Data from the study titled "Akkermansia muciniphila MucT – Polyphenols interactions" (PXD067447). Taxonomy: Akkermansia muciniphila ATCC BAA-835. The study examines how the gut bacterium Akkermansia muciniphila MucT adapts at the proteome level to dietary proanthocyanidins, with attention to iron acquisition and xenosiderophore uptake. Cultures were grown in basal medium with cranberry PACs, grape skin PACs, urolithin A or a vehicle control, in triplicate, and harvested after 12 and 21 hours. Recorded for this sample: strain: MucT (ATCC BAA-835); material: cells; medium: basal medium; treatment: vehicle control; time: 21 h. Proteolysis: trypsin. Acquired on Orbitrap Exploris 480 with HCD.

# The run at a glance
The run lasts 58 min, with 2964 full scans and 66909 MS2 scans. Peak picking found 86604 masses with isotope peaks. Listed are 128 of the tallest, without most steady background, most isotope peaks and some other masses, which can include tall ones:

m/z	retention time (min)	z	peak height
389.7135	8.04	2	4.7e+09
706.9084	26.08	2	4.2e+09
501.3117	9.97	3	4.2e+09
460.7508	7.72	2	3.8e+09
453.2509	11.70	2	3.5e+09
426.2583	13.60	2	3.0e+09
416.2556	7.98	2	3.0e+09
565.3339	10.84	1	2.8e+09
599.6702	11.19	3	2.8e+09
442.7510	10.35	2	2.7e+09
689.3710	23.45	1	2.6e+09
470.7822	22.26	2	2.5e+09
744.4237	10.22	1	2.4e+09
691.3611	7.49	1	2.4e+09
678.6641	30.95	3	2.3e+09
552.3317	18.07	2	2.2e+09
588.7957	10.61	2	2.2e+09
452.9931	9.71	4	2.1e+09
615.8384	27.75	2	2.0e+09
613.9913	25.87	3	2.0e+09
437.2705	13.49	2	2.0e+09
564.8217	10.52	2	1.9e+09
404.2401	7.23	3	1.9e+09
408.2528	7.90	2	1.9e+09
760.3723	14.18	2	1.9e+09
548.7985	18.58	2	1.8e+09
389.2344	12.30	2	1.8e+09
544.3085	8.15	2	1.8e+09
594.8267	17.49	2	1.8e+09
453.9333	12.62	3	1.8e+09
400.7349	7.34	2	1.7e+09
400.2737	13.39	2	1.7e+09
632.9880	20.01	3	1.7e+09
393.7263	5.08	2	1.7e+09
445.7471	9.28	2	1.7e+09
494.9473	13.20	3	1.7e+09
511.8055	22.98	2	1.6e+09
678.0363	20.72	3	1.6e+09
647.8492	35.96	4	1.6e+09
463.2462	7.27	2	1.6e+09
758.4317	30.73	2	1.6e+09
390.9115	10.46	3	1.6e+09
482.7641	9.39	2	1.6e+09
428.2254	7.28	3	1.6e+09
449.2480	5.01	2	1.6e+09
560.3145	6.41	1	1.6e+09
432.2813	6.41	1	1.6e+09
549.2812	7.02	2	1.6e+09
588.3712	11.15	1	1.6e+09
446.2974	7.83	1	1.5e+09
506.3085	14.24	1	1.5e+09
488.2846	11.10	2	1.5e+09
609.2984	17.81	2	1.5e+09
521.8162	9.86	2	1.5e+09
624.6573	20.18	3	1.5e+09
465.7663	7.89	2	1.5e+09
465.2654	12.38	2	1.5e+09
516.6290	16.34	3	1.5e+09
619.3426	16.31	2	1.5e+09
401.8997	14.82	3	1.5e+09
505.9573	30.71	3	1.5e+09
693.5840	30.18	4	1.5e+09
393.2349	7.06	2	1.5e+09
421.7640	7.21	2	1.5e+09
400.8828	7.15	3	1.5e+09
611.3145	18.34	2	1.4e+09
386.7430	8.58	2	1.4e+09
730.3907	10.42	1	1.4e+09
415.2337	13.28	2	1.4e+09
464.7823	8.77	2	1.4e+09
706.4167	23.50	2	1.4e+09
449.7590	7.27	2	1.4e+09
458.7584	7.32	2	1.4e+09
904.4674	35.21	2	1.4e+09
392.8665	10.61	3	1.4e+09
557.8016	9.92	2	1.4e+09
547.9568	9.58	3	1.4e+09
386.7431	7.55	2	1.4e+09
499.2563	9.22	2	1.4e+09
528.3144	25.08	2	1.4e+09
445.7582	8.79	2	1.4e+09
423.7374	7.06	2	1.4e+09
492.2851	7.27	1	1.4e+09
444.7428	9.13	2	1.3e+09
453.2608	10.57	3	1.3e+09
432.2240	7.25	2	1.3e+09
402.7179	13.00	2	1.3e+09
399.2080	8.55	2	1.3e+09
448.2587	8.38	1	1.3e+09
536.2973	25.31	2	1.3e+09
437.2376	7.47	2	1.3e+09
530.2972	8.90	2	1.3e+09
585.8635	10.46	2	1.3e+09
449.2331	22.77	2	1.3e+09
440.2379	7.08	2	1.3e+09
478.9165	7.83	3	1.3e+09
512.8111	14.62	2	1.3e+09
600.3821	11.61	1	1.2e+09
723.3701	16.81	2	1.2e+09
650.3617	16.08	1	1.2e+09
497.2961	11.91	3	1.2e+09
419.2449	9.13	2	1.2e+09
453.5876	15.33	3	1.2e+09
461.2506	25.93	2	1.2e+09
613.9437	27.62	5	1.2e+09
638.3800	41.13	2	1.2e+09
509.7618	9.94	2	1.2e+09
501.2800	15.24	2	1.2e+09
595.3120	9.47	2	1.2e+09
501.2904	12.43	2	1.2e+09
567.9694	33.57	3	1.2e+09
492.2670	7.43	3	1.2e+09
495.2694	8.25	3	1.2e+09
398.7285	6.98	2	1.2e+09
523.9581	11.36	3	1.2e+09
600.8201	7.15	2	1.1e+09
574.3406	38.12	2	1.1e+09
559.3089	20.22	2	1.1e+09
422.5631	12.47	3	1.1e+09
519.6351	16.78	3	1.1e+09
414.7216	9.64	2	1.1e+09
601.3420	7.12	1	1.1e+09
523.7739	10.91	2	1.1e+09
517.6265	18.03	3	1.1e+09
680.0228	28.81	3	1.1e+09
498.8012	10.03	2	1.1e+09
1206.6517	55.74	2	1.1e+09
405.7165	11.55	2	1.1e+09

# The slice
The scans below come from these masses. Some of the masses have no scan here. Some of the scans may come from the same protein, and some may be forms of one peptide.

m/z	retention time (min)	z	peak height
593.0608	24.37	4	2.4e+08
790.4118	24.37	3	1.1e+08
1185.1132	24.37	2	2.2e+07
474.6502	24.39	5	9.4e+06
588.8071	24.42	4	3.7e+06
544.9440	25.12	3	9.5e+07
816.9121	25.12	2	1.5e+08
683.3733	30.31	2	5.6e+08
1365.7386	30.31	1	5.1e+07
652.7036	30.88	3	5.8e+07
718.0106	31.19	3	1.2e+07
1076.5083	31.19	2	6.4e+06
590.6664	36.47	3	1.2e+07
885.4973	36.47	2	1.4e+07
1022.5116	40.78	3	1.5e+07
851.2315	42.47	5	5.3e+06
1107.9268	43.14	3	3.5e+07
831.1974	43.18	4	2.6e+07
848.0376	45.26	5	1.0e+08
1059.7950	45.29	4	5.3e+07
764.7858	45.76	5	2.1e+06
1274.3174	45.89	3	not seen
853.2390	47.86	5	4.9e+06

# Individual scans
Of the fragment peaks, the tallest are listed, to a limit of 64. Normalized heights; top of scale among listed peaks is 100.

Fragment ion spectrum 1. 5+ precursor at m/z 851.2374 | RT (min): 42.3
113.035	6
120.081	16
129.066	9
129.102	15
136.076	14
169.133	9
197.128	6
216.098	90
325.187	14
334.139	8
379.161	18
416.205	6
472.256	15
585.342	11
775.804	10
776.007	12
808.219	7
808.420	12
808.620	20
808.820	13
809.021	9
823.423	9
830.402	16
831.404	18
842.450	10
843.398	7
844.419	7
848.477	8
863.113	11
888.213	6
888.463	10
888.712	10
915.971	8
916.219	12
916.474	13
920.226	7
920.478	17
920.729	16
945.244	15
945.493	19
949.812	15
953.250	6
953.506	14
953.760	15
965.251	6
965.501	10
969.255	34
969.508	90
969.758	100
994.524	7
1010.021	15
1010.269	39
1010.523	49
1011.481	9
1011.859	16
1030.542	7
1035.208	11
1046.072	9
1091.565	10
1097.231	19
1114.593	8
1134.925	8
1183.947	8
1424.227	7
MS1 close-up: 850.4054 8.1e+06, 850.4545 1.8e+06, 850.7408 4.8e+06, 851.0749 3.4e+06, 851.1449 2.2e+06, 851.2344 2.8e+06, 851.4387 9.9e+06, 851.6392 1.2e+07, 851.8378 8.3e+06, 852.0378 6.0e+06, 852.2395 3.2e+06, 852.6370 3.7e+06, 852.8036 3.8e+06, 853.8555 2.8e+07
Fragment ions:
- y18++, 1046.072
- y19++, 1114.593
- y22+++, 863.113
- y24++, 1424.227
- y24+++, 949.812
- y27+++, 1035.208
- y29+++, 1134.925
- y30+++, 1183.947
- y34^5, 808.219
- b2, 216.098
- b3, 379.161
- b28+++, 1097.231
- b8-H2O, 945.493
- int. PVQ, 325.187
- int. PVQF, 472.256
- int. PVQFI, 585.342
- imm. F, 120.081
- imm. Y, 136.076
- y34^5 M+1, 808.420
- y34^5 M+2, 808.620
- y34^5 M+3, 808.820
Best hit: TNYPVQFIWAGKPYPM[+15.9949]DHGAIEIFNRLNDLTAKYPR, probable

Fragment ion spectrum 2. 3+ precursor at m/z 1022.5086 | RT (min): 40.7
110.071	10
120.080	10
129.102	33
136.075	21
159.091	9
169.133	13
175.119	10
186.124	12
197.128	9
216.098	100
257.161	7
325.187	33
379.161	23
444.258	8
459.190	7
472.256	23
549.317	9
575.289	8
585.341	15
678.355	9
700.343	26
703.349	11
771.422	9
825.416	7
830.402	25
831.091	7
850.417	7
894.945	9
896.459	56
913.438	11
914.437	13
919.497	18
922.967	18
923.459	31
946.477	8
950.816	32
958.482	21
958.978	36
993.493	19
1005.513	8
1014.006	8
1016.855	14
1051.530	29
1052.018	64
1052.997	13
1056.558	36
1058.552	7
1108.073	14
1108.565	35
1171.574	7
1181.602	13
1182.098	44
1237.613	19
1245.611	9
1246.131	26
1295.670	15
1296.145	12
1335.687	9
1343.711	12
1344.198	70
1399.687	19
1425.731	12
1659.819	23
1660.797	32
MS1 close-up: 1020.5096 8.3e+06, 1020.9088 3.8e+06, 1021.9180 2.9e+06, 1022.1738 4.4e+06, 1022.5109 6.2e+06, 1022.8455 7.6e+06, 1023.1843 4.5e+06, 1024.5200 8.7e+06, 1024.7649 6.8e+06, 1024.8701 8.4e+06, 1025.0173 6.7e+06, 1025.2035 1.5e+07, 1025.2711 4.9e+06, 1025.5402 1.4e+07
Fragment ions: none made
Best hit: no reliable match

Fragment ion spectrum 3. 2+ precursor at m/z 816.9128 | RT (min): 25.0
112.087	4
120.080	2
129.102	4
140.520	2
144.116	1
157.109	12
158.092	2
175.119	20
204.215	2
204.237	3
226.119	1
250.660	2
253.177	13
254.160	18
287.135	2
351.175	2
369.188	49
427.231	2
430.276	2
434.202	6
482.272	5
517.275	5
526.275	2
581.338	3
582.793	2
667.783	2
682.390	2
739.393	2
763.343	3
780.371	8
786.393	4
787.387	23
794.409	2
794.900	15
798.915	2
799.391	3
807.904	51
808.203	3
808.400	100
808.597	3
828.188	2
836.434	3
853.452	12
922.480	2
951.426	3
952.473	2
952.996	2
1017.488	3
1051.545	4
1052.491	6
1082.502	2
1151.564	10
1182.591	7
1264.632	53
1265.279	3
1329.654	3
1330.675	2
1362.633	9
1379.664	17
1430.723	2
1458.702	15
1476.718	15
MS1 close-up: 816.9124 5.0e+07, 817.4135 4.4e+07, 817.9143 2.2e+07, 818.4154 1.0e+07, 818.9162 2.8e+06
Fragment ions:
- y1, 175.119
- y6, 780.371
- y8, 951.426
- y9, 1052.491
- y10, 1151.564
- y11, 1264.632
- y12, 1379.664
- y13, 1476.718
- b2, 254.160
- b3, 369.188
- b4, 482.272
- b5, 581.338
- b6, 682.390
- b8, 853.452
- b8++, 427.231
- b10, 1051.545
- b10++, 526.275
- b11, 1182.591
- b12, 1329.654
- b13, 1458.702
- y1-H2O, 157.109
- y1-NH3, 158.092
- y2-NH3, 287.135
- y3-NH3, 434.202
- y6-NH3, 763.343
- y12-NH3, 1362.633
- b3-H2O, 351.175
- b8-NH3, 836.434
- b10-H2O++, 517.275
- b11-H2O++, 582.793
- parent-H2O++, 807.904
- parent-NH3++, 808.400
- imm. R-NH3, 112.087
- imm. F, 120.080
Best hit: RPDLVTGNPTMFER, secure

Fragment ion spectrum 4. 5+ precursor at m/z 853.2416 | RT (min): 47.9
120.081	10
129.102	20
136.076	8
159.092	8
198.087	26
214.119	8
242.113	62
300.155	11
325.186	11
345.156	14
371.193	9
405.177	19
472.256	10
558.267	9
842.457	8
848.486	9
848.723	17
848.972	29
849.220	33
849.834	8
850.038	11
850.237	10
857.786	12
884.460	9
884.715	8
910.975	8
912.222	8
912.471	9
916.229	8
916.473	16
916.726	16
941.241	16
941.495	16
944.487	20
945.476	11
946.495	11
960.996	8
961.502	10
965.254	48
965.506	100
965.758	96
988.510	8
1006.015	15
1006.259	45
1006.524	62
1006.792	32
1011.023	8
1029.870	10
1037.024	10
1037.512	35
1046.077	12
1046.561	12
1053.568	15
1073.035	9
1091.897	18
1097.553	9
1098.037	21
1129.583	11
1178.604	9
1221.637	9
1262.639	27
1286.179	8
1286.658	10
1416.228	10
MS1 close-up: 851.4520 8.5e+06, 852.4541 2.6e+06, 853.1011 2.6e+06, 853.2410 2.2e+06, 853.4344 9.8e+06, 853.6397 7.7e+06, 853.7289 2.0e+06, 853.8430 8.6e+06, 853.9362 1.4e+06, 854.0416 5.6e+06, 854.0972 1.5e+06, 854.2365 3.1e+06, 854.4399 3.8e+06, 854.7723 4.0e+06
Fragment ions:
- y7, 848.486
- y18++, 1046.077
- y22++, 1286.179
- y22+++, 857.786
- y24++, 1416.228
- y24+++, 944.487
- y27+++, 1029.870
- y28+++, 1091.897
- y29+++, 1129.583
- y30+++, 1178.604
- y33+++, 1286.658
- b2, 242.113
- b3, 405.177
- y8-NH3, 946.495
- a2, 214.119
- parent-NH3^5, 849.834
- int. PVQ, 325.186
- int. GAIE, 371.193
- int. PVQF, 472.256
- imm. F, 120.081
- imm. Y, 136.076
- imm. W, 159.092
- parent-NH3^5 M+1, 850.038
- parent-NH3^5 M+2, 850.237
Best hit: [+26.0157]-TNYPVQFIWAGKPYPMDHGAIEIFNRLNDLTAKYPR, outside chance

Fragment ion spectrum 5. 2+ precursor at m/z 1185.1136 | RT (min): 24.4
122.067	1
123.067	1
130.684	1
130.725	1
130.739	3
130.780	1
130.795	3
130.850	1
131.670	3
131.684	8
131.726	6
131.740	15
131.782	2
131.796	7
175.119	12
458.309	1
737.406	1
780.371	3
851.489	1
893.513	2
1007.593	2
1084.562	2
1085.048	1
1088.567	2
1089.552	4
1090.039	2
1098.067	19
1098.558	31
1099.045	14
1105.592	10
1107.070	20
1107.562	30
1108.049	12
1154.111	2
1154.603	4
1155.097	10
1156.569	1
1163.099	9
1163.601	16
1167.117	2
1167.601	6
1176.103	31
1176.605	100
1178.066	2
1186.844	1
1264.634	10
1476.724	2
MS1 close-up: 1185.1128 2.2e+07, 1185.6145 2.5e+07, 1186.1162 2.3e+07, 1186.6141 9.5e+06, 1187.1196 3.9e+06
Relative to scan 3, this peptide measures about 736.40 Da heavier. The peaks in common include scan 3's y1, y6, y11 and y13. Shifted by that mass: scan 3's b3 to 1105.592 (b9 here).
Fragment ions:
- y1, 175.119
- y6, 780.371
- y11, 1264.634
- y13, 1476.724
- y19++, 1107.070
- b6, 737.406
- b7, 893.513
- b9, 1105.592
- b19++, 1098.067
- y19-NH3++, 1098.558
- b9-NH3, 1088.567
- b19-NH3++, 1089.552
- parent-H2O++, 1176.103
- parent-NH3++, 1176.605
- y19++ M+1, 1107.562
Best hit: RFAAYKRPDLVTGNPTMFER, probable

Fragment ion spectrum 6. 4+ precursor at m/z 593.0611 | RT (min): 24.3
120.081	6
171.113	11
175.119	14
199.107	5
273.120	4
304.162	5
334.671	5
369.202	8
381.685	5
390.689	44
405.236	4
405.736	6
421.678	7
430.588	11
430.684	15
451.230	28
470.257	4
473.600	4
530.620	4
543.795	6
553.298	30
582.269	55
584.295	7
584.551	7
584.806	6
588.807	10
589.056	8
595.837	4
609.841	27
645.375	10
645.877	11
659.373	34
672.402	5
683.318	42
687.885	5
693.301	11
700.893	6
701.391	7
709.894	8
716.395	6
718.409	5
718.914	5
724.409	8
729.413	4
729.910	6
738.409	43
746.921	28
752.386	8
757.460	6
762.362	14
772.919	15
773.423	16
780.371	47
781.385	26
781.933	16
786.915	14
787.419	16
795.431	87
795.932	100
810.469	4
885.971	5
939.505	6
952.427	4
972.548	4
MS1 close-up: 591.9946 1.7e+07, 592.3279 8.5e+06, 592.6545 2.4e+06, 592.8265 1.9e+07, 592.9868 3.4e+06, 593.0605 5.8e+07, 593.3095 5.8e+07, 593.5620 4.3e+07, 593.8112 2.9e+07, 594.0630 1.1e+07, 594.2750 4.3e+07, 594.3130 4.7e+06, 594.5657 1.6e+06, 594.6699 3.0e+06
Relative to scan 3, this peptide measures about 736.40 Da heavier. The peaks in common include scan 3's y1 and y6. Shifted by that mass, divided by the ion's charge: scan 3's b8++ to 795.431 (b14++ here).
Fragment ions:
- y1, 175.119
- y2, 304.162
- y3, 451.230
- y4, 582.269
- y5, 683.318
- y6, 780.371
- y6++, 390.689
- b9++, 553.298
- b10++, 609.841
- b11++, 659.373
- b12++, 709.894
- b12+++, 473.600
- b13++, 738.409
- b14++, 795.431
- b14+++, 530.620
- y6-H2O, 762.362
- y6-H2O++, 381.685
- b8-H2O, 972.548
- b12-H2O++, 700.893
- b12-NH3++, 701.391
- b14-NH3++, 786.915
- b16-NH3++, 885.971
- parent-NH3++++, 588.807
- int. PT-CO, 171.113
- int. PT, 199.107
- int. TGN, 273.120
- imm. F, 120.081
- parent-NH3++++ M+1, 589.056
- b14-NH3++ M+1, 787.419
- b14++ M+1, 795.932
Best hit: RFAAYKRPDLVTGNPTMFER, secure

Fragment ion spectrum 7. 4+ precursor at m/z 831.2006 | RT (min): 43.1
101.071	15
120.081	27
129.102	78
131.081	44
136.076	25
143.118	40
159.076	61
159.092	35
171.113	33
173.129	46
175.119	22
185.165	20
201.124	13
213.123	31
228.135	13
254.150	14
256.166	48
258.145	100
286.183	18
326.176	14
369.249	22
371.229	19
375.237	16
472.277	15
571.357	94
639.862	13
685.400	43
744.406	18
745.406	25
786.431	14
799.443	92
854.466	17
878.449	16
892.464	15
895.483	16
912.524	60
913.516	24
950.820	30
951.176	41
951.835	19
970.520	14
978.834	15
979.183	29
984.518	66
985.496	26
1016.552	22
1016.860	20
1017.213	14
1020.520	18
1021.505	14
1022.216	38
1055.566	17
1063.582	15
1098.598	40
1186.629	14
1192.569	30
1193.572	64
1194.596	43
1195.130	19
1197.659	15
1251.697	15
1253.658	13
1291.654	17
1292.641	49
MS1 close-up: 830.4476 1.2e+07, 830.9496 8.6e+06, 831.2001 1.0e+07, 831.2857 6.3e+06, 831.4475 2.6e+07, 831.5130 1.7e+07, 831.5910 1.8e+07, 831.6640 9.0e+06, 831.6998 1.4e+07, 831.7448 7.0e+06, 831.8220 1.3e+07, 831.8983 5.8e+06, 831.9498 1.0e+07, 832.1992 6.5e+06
Fragment ions:
- y1, 175.119
- y3, 375.237
- y5, 571.357
- y5++, 286.183
- y6, 685.400
- y7, 799.443
- y8, 912.524
- y9, 1098.598
- y26+++, 984.518
- y27+++, 1022.216
- b2, 159.076
- b3, 258.145
- b4, 371.229
- b5, 472.277
- b23-NH3++, 1253.658
- a2, 131.081
- int. AV-CO, 143.118
- int. AV, 171.113
- int. LS-CO, 173.129
- int. LS, 201.124
- int. LN, 228.135
- imm. Y, 136.076
- imm. W, 159.092
Best hit: SAVLTGYELGLSRYLKNGSDVWLNNPVVTR, probable
Another precursor seems to contribute: AALIVGDEFPVMELR (2+, m/z 830.45): b3 256.166, b4 369.249, y6 744.406, y8 1020.520, y10 1192.569

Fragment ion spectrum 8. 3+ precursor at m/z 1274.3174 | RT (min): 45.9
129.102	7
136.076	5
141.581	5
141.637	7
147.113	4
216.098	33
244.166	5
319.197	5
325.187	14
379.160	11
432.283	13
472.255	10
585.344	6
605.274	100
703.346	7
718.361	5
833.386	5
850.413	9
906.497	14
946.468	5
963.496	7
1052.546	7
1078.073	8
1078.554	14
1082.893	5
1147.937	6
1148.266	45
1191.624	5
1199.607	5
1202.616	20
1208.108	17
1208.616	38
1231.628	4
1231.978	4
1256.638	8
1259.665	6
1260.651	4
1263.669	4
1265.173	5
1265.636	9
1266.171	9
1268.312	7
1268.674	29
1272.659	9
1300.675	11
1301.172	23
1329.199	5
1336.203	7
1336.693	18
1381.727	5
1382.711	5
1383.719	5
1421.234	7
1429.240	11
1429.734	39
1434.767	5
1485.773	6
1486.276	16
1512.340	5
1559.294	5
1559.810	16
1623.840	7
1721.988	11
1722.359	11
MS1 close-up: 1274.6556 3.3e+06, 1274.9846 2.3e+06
Fragment ions:
- y1, 147.113
- y3, 319.197
- y4, 432.283
- y12, 1434.767
- y19++, 1078.554
- y21++, 1208.616
- y22++, 1272.659
- y23++, 1301.172
- y24++, 1336.693
- y25++, 1429.734
- y26++, 1486.276
- y27++, 1559.810
- y28++, 1623.840
- y30+++, 1148.266
- b2, 216.098
- b3, 379.160
- b6, 703.346
- b7, 850.413
- b8, 963.496
- y1-H2O, 129.102
- y21-H2O++, 1199.607
- y22-H2O++, 1263.669
- y25-NH3++, 1421.234
- b7-NH3, 833.386
- b8-NH3, 946.468
- b10-H2O, 1202.616
- b13-NH3, 1485.773
- parent-H2O+++, 1268.312
- int. PVQ, 325.187
- int. PVQF, 472.255
- int. PVQFI, 585.344
- imm. Y, 136.076
Best hit: TNYPVQFIWAGKPYPMDHGAIEIFNRLN[+0.9840]DLTAK, uncertain; else TNYPVQFIWAGKPYPMDHGAIEIFN[+0.9840]RLNDLTAK, uncertain

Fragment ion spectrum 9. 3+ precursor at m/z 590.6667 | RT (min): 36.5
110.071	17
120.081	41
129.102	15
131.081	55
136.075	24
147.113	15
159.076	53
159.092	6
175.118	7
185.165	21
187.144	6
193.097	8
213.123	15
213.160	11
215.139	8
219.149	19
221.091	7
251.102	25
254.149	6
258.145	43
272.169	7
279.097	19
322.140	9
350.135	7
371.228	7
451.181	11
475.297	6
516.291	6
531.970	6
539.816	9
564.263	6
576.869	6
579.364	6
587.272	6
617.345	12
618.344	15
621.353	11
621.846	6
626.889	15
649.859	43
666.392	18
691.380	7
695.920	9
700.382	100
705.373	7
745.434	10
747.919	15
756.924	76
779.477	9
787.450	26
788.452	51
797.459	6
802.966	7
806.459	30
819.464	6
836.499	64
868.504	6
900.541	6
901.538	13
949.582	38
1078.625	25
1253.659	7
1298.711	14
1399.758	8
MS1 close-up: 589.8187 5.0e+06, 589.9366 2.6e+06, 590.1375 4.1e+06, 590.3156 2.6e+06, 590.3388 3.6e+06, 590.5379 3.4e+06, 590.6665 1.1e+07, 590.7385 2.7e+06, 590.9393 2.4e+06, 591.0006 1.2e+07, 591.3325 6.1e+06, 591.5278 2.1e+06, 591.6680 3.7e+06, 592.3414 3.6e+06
Relative to scan 7, the neutral mass is about 1551.80 Da lighter. Recurring here: that scan's b2, b3 and b4.
Fragment ions:
- y1, 147.113
- y4, 579.364
- y5, 666.392
- y6, 779.477
- y7, 836.499
- y8, 949.582
- y8++, 475.297
- y9, 1078.625
- y9++, 539.816
- y10++, 621.353
- y11, 1298.711
- y11++, 649.859
- y12, 1399.758
- y12++, 700.382
- y13++, 756.924
- y14++, 806.459
- b2, 159.076
- b3, 258.145
- b4, 371.228
- y1-H2O, 129.102
- y7-NH3, 819.464
- y12-H2O++, 691.380
- y13-H2O++, 747.919
- y14-H2O++, 797.459
- a2, 131.081
- int. VL-CO, 185.165
- int. LT-CO, 187.144
- int. GY-CO, 193.097
- int. VL, 213.160
- int. LT, 215.139
- int. GY, 221.091
- int. TGY, 322.140
- int. GYE, 350.135
- int. TGYE, 451.181
- imm. Y, 136.075
Best hit: SAVLTGYELGLSRYLK, secure

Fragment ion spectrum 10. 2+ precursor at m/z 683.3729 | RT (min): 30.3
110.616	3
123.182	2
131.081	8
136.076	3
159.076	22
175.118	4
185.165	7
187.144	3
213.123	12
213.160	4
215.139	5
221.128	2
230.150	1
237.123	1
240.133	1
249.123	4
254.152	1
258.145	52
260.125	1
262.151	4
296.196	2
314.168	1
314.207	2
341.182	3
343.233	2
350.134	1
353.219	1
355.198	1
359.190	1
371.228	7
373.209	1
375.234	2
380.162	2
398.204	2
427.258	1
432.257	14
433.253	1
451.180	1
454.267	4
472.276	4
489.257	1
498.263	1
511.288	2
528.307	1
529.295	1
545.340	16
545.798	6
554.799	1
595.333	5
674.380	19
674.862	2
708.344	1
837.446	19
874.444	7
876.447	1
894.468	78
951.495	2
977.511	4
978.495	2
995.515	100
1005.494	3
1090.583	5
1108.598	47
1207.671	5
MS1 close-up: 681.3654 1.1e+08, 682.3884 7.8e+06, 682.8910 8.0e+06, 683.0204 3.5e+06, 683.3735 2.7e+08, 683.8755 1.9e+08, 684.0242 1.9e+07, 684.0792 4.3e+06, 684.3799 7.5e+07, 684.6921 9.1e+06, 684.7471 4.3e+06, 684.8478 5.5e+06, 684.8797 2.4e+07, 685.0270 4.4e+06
Relative to scan 9, this peptide measures about 404.25 Da lighter. Recurring here: that scan's b2, b3 and b4. Shifted by that mass: scan 9's y4 to 175.118 (y1 here), y5 to 262.151 (y2 here), y6 to 375.234 (y3 here), y7 to 432.257 (y4 here), y8 to 545.340 (y5 here).
Fragment ions:
- y1, 175.118
- y2, 262.151
- y3, 375.234
- y4, 432.257
- y5, 545.340
- y6, 674.380
- y7, 837.446
- y8, 894.468
- y9, 995.515
- y9++, 498.263
- y10, 1108.598
- y10++, 554.799
- y11, 1207.671
- b2, 159.076
- b3, 258.145
- b4, 371.228
- b5, 472.276
- b6, 529.295
- y9-H2O, 977.511
- y9-NH3, 978.495
- y9-H2O++, 489.257
- y10-H2O, 1090.583
- y10-H2O++, 545.798
- y11-H2O++, 595.333
- b3-H2O, 240.133
- b4-H2O, 353.219
- b5-H2O, 454.267
- b6-H2O, 511.288
- a2, 131.081
- a3, 230.150
- a4, 343.233
- parent-NH3++, 674.862
- int. VL-CO, 185.165
- int. LT-CO, 187.144
- int. VL, 213.160
- int. LT, 215.139
- int. VLT-H2O, 296.196
- int. VLT, 314.207
- int. GYE, 350.134
- int. TGYE, 451.180
- imm. Y, 136.076
Best hit: SAVLTGYELGLSR, secure

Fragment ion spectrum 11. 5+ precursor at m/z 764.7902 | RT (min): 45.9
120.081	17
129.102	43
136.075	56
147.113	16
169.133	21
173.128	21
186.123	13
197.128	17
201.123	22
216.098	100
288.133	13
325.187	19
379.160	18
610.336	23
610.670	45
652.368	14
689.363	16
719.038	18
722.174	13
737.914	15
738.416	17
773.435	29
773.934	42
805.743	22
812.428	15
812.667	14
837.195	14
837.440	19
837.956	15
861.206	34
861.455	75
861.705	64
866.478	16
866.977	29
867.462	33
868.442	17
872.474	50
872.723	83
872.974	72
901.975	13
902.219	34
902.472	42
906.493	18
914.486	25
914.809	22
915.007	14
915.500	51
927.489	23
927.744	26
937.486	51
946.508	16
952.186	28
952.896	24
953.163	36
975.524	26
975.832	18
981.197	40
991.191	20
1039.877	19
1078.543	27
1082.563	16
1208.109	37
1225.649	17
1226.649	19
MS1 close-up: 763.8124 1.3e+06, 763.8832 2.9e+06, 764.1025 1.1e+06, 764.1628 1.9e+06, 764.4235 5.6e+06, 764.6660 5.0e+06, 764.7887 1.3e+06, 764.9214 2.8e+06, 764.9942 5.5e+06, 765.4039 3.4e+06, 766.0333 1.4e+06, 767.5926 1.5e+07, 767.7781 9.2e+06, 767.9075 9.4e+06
Relative to scan 1, this peptide measures about 432.24 Da lighter. Recurring here: scan 1's b2 and b3. Moved by the same mass, divided by the ion's charge: scan 1's y22+++ to 719.038 (y19+++ here), y24++ to 1208.109 (y21++ here), y24+++ to 805.743 (y21+++ here), y30+++ to 1039.877 (y27+++ here).
Fragment ions:
- y1, 147.113
- y13++, 773.934
- y15++, 837.956
- y16++, 906.493
- y19+++, 719.038
- y21++, 1208.109
- y21+++, 805.743
- y23+++, 867.462
- y25+++, 953.163
- y27+++, 1039.877
- y28+++, 1082.563
- b2, 216.098
- b3, 379.160
- y1-H2O, 129.102
- y2-NH3, 201.123
- int. PVQ, 325.187
- imm. F, 120.081
- imm. Y, 136.075
Best hit: TNYPVQFIWAGKPYPMDHGAIEIFNRLNDLTAK, probable

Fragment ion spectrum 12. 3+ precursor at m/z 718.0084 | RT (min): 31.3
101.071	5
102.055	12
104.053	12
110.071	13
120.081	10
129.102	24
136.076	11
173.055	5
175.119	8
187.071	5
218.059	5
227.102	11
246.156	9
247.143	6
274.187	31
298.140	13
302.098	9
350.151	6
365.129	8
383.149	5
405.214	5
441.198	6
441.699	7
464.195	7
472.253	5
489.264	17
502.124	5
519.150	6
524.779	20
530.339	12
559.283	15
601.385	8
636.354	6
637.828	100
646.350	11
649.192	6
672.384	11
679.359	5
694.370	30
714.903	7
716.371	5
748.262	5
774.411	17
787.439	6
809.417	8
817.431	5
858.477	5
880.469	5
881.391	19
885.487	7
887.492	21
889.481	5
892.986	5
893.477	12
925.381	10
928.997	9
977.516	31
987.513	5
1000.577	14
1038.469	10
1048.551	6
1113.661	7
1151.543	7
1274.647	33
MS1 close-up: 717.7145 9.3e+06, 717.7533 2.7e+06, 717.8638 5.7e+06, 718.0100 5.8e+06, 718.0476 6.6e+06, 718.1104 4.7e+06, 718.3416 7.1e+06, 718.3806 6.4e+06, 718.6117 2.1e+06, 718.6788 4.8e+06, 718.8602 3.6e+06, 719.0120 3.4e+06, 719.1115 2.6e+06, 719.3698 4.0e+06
Fragment ions:
- y1, 175.119
- y2, 246.156
- y4, 472.253
- y5, 559.283
- y7++, 405.214
- y8, 880.469
- y9, 977.516
- y9++, 489.264
- y10, 1048.551
- y10++, 524.779
- y12, 1274.647
- y12++, 637.828
- y13++, 694.370
- y15++, 817.431
- b2, 173.055
- b3, 302.098
- b5, 519.150
- b5-NH3, 502.124
- b6-NH3, 649.192
- b7-NH3, 748.262
- int. GE, 187.071
- int. NC, 218.059
- int. PE, 227.102
- int. FV, 247.143
- int. PEA, 298.140
- int. CFV, 350.151
- int. NCF, 365.129
- int. NCFV, 464.195
- imm. E, 102.055
- imm. H, 110.071
- imm. F, 120.081
Best hit: DGENCFVIPEAPAHLSPEAR, secure

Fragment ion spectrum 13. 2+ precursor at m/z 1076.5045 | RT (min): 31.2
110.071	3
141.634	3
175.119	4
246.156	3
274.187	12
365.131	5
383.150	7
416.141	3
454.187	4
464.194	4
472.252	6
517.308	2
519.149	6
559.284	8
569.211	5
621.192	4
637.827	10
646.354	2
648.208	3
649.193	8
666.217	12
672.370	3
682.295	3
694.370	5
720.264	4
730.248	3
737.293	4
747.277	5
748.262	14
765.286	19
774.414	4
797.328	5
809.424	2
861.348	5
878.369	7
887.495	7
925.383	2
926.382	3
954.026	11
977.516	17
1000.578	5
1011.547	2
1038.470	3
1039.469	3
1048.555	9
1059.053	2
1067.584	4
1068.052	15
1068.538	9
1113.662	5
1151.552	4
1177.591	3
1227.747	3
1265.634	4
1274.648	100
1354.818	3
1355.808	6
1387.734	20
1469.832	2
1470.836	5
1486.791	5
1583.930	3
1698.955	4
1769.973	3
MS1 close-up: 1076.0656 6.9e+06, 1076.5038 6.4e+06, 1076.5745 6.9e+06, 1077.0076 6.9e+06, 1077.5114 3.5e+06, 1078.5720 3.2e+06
Same neutral mass as scan 12, in a different charge state and at about the same time. Shared peaks include that scan's y2, y4, y5, y9, y10, y12, y12++ and y13++.
Fragment ions:
- y1, 175.119
- y2, 246.156
- y4, 472.252
- y5, 559.284
- y6, 672.370
- y7, 809.424
- y9, 977.516
- y10, 1048.555
- y11, 1177.591
- y12, 1274.648
- y12++, 637.827
- y13, 1387.734
- y13++, 694.370
- y14, 1486.791
- b4, 416.141
- b5, 519.149
- b6, 666.217
- b7, 765.286
- b8, 878.369
- b6-H2O, 648.208
- b6-NH3, 649.193
- b7-H2O, 747.277
- b7-NH3, 748.262
- b8-NH3, 861.348
- a7, 737.293
- int. NCF, 365.131
- int. NCFV, 464.194
- imm. H, 110.071
Best hit: DGENCFVIPEAPAHLSPEAR, secure

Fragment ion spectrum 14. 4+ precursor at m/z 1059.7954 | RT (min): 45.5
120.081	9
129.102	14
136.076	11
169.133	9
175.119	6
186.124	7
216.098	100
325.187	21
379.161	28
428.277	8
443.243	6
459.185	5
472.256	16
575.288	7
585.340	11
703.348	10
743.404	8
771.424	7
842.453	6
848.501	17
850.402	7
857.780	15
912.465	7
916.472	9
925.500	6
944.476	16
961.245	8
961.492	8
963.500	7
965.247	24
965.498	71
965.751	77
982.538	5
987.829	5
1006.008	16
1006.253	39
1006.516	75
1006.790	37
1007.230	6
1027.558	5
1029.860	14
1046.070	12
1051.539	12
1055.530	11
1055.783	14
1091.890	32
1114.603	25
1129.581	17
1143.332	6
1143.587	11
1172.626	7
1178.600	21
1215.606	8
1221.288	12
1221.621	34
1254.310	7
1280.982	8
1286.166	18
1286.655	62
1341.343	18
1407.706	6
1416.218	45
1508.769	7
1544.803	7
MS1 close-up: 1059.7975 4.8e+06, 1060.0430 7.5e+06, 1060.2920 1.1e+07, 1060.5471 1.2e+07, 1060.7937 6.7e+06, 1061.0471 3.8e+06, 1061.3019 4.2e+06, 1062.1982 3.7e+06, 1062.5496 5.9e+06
Relative to scan 1, the neutral mass is about 16.00 Da lighter. Shared peaks include that scan's b2, b3, y18++ and y19++. Shifted by that mass, divided by the ion's charge: that scan's b28+++ to 1091.890, y22+++ to 857.780, y24++ to 1416.218, y24+++ to 944.476, y27+++ to 1029.860.
Fragment ions:
- y1, 175.119
- y7, 848.501
- y15++, 925.500
- y18++, 1046.070
- y19++, 1114.603
- y19+++, 743.404
- y22++, 1286.166
- y22+++, 857.780
- y24++, 1416.218
- y24+++, 944.476
- y26++, 1508.769
- y27+++, 1029.860
- y29+++, 1129.581
- y30+++, 1178.600
- y31+++, 1221.288
- y32+++, 1254.310
- y33+++, 1286.655
- b2, 216.098
- b3, 379.161
- b5, 575.288
- b6, 703.348
- b7, 850.402
- b8, 963.500
- b28+++, 1091.890
- y10-H2O, 1172.626
- y24-NH3++, 1407.706
- b4-NH3, 459.185
- parent-NH3++++, 1055.530
- int. GK, 186.124
- int. PVQ, 325.187
- int. WAGK, 443.243
- int. PVQF, 472.256
- int. PVQFI, 585.340
- int. PVQFIW, 771.424
- imm. F, 120.081
- imm. Y, 136.076
- parent-NH3++++ M+1, 1055.783
- y31+++ M+1, 1221.621
Best hit: TNYPVQFIWAGKPYPMDHGAIEIFNRLNDLTAKYPR, probable

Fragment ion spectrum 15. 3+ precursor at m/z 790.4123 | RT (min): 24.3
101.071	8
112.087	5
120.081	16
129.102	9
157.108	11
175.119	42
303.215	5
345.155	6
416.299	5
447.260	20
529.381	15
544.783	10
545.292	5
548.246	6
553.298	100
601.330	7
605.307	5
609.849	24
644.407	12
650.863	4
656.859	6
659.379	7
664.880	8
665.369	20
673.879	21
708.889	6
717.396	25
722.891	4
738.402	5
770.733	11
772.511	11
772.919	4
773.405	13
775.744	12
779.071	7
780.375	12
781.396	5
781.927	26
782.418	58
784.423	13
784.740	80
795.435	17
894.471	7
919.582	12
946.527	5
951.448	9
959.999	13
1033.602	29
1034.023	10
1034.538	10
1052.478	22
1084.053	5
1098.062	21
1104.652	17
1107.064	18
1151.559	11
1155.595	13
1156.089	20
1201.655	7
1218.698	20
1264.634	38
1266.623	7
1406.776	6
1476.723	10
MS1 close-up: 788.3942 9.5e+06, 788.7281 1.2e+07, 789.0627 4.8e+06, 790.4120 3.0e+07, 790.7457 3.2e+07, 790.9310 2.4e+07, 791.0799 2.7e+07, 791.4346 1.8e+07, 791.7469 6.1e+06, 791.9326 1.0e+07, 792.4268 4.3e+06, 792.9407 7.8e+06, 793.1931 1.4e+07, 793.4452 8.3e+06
Same neutral mass as scan 6, in a different charge state and at about the same time. The peaks in common include that scan's b9++, b10++, b11++, b13++, b14++, y1 and y6.
Fragment ions:
- y1, 175.119
- y6, 780.375
- y8, 951.448
- y9, 1052.478
- y10, 1151.559
- y11, 1264.634
- y13, 1476.723
- y19++, 1107.064
- b7++, 447.260
- b9++, 553.298
- b10, 1218.698
- b10++, 609.849
- b11++, 659.379
- b13++, 738.402
- b14++, 795.435
- b16++, 894.471
- b17++, 959.999
- b19++, 1098.062
- y1-H2O, 157.108
- b9-NH3++, 544.783
- b10-NH3, 1201.655
- b10-NH3++, 601.330
- b11-NH3++, 650.863
- parent-NH3+++, 784.740
- imm. R-NH3, 112.087
- imm. F, 120.081
Best hit: RFAAYKRPDLVTGNPTMFER, secure

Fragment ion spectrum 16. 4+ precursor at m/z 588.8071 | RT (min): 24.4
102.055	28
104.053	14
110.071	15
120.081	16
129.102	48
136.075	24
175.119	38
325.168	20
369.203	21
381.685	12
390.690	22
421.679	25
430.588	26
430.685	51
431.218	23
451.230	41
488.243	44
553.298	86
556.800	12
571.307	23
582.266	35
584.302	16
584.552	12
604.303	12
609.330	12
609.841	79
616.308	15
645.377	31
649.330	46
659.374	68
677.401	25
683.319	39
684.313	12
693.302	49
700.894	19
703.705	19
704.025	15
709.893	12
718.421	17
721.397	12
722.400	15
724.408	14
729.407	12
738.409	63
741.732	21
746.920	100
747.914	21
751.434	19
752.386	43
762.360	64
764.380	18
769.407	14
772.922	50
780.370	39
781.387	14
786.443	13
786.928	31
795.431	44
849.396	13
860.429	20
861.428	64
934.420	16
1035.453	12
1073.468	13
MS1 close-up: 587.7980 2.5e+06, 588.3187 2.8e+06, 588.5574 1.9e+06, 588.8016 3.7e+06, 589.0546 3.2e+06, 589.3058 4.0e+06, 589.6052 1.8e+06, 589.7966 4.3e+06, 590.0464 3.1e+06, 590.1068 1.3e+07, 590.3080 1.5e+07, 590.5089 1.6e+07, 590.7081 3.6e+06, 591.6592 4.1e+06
Relative to scan 15, this peptide measures about 17.02 Da lighter. The peaks in common include that scan's b9++, b10++, b11++, b13++, y1 and y6. Moved by the same mass: that scan's y9 to 1035.453.
Fragment ions:
- y1, 175.119
- y3, 451.230
- y4, 582.266
- y5, 683.319
- y6, 780.370
- y6++, 390.690
- y9, 1035.453
- b9++, 553.298
- b10++, 609.841
- b11++, 659.374
- b12++, 709.893
- b13++, 738.409
- y6-H2O, 762.360
- y6-H2O++, 381.685
- y7-NH3++, 430.685
- b12-H2O++, 700.894
- b13-H2O++, 729.407
- parent-H2O++++, 584.302
- parent-NH3++++, 584.552
- imm. E, 102.055
- imm. M, 104.053
- imm. F, 120.081
- imm. Y, 136.075
Best hit: RFAAYKRPDLVTGN[-17.0265]PTMFER, probable

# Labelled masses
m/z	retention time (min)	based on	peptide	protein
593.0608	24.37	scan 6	RFAAYKRPDLVTGNPTMFER	Alpha-glucan phosphorylase (B2UMC9)
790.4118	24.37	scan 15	RFAAYKRPDLVTGNPTMFER	Alpha-glucan phosphorylase (B2UMC9)
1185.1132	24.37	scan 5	RFAAYKRPDLVTGNPTMFER	Alpha-glucan phosphorylase (B2UMC9)
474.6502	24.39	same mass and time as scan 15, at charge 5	RFAAYKRPDLVTGNPTMFER	Alpha-glucan phosphorylase (B2UMC9)
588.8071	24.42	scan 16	RFAAYKRPDLVTGN[-17.0265]PTMFER	Alpha-glucan phosphorylase (B2UMC9)
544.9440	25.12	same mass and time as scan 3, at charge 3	RPDLVTGNPTMFER	Alpha-glucan phosphorylase (B2UMC9)
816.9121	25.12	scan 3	RPDLVTGNPTMFER	Alpha-glucan phosphorylase (B2UMC9)
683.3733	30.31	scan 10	SAVLTGYELGLSR	Alpha-glucan phosphorylase (B2UMC9)
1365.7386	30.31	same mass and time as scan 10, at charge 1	SAVLTGYELGLSR	Alpha-glucan phosphorylase (B2UMC9)
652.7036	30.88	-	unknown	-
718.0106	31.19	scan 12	DGENCFVIPEAPAHLSPEAR	Alpha-glucan phosphorylase (B2UMC9)
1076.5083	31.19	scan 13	DGENCFVIPEAPAHLSPEAR	Alpha-glucan phosphorylase (B2UMC9)
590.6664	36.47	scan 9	SAVLTGYELGLSRYLK	Alpha-glucan phosphorylase (B2UMC9)
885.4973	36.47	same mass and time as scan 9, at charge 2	SAVLTGYELGLSRYLK	Alpha-glucan phosphorylase (B2UMC9)
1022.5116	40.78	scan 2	unknown	-
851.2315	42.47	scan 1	TNYPVQFIWAGKPYPM[+15.9949]DHGAIEIFNRLNDLTAKYPR	Alpha-glucan phosphorylase (B2UMC9)
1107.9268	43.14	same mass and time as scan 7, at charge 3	SAVLTGYELGLSRYLKNGSDVWLNNPVVTR	Alpha-glucan phosphorylase (B2UMC9)
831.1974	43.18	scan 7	SAVLTGYELGLSRYLKNGSDVWLNNPVVTR	Alpha-glucan phosphorylase (B2UMC9)
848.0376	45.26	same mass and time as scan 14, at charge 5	TNYPVQFIWAGKPYPMDHGAIEIFNRLNDLTAKYPR	Alpha-glucan phosphorylase (B2UMC9)
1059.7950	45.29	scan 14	TNYPVQFIWAGKPYPMDHGAIEIFNRLNDLTAKYPR	Alpha-glucan phosphorylase (B2UMC9)
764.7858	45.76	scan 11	TNYPVQFIWAGKPYPMDHGAIEIFNRLNDLTAK	Alpha-glucan phosphorylase (B2UMC9)
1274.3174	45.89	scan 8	TNYPVQFIWAGKPYPMDHGAIEIFNRLN[+0.9840]DLTAK (uncertain)	Alpha-glucan phosphorylase (B2UMC9)
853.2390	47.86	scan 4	[+26.0157]-TNYPVQFIWAGKPYPMDHGAIEIFNRLNDLTAKYPR (only a guess)	Alpha-glucan phosphorylase (B2UMC9), if the peptide is right

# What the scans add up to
- Scans 1, 3, 5, 6, 7, 8, 9, 10, 11, 12, 13, 14, 15 and 16: 8 peptides of Alpha-glucan phosphorylase (Amuc_0235, B2UMC9). These scans cover residues 357-376, 381-446 and 477-496 of its 554 residues. Scan 4 may belong here too.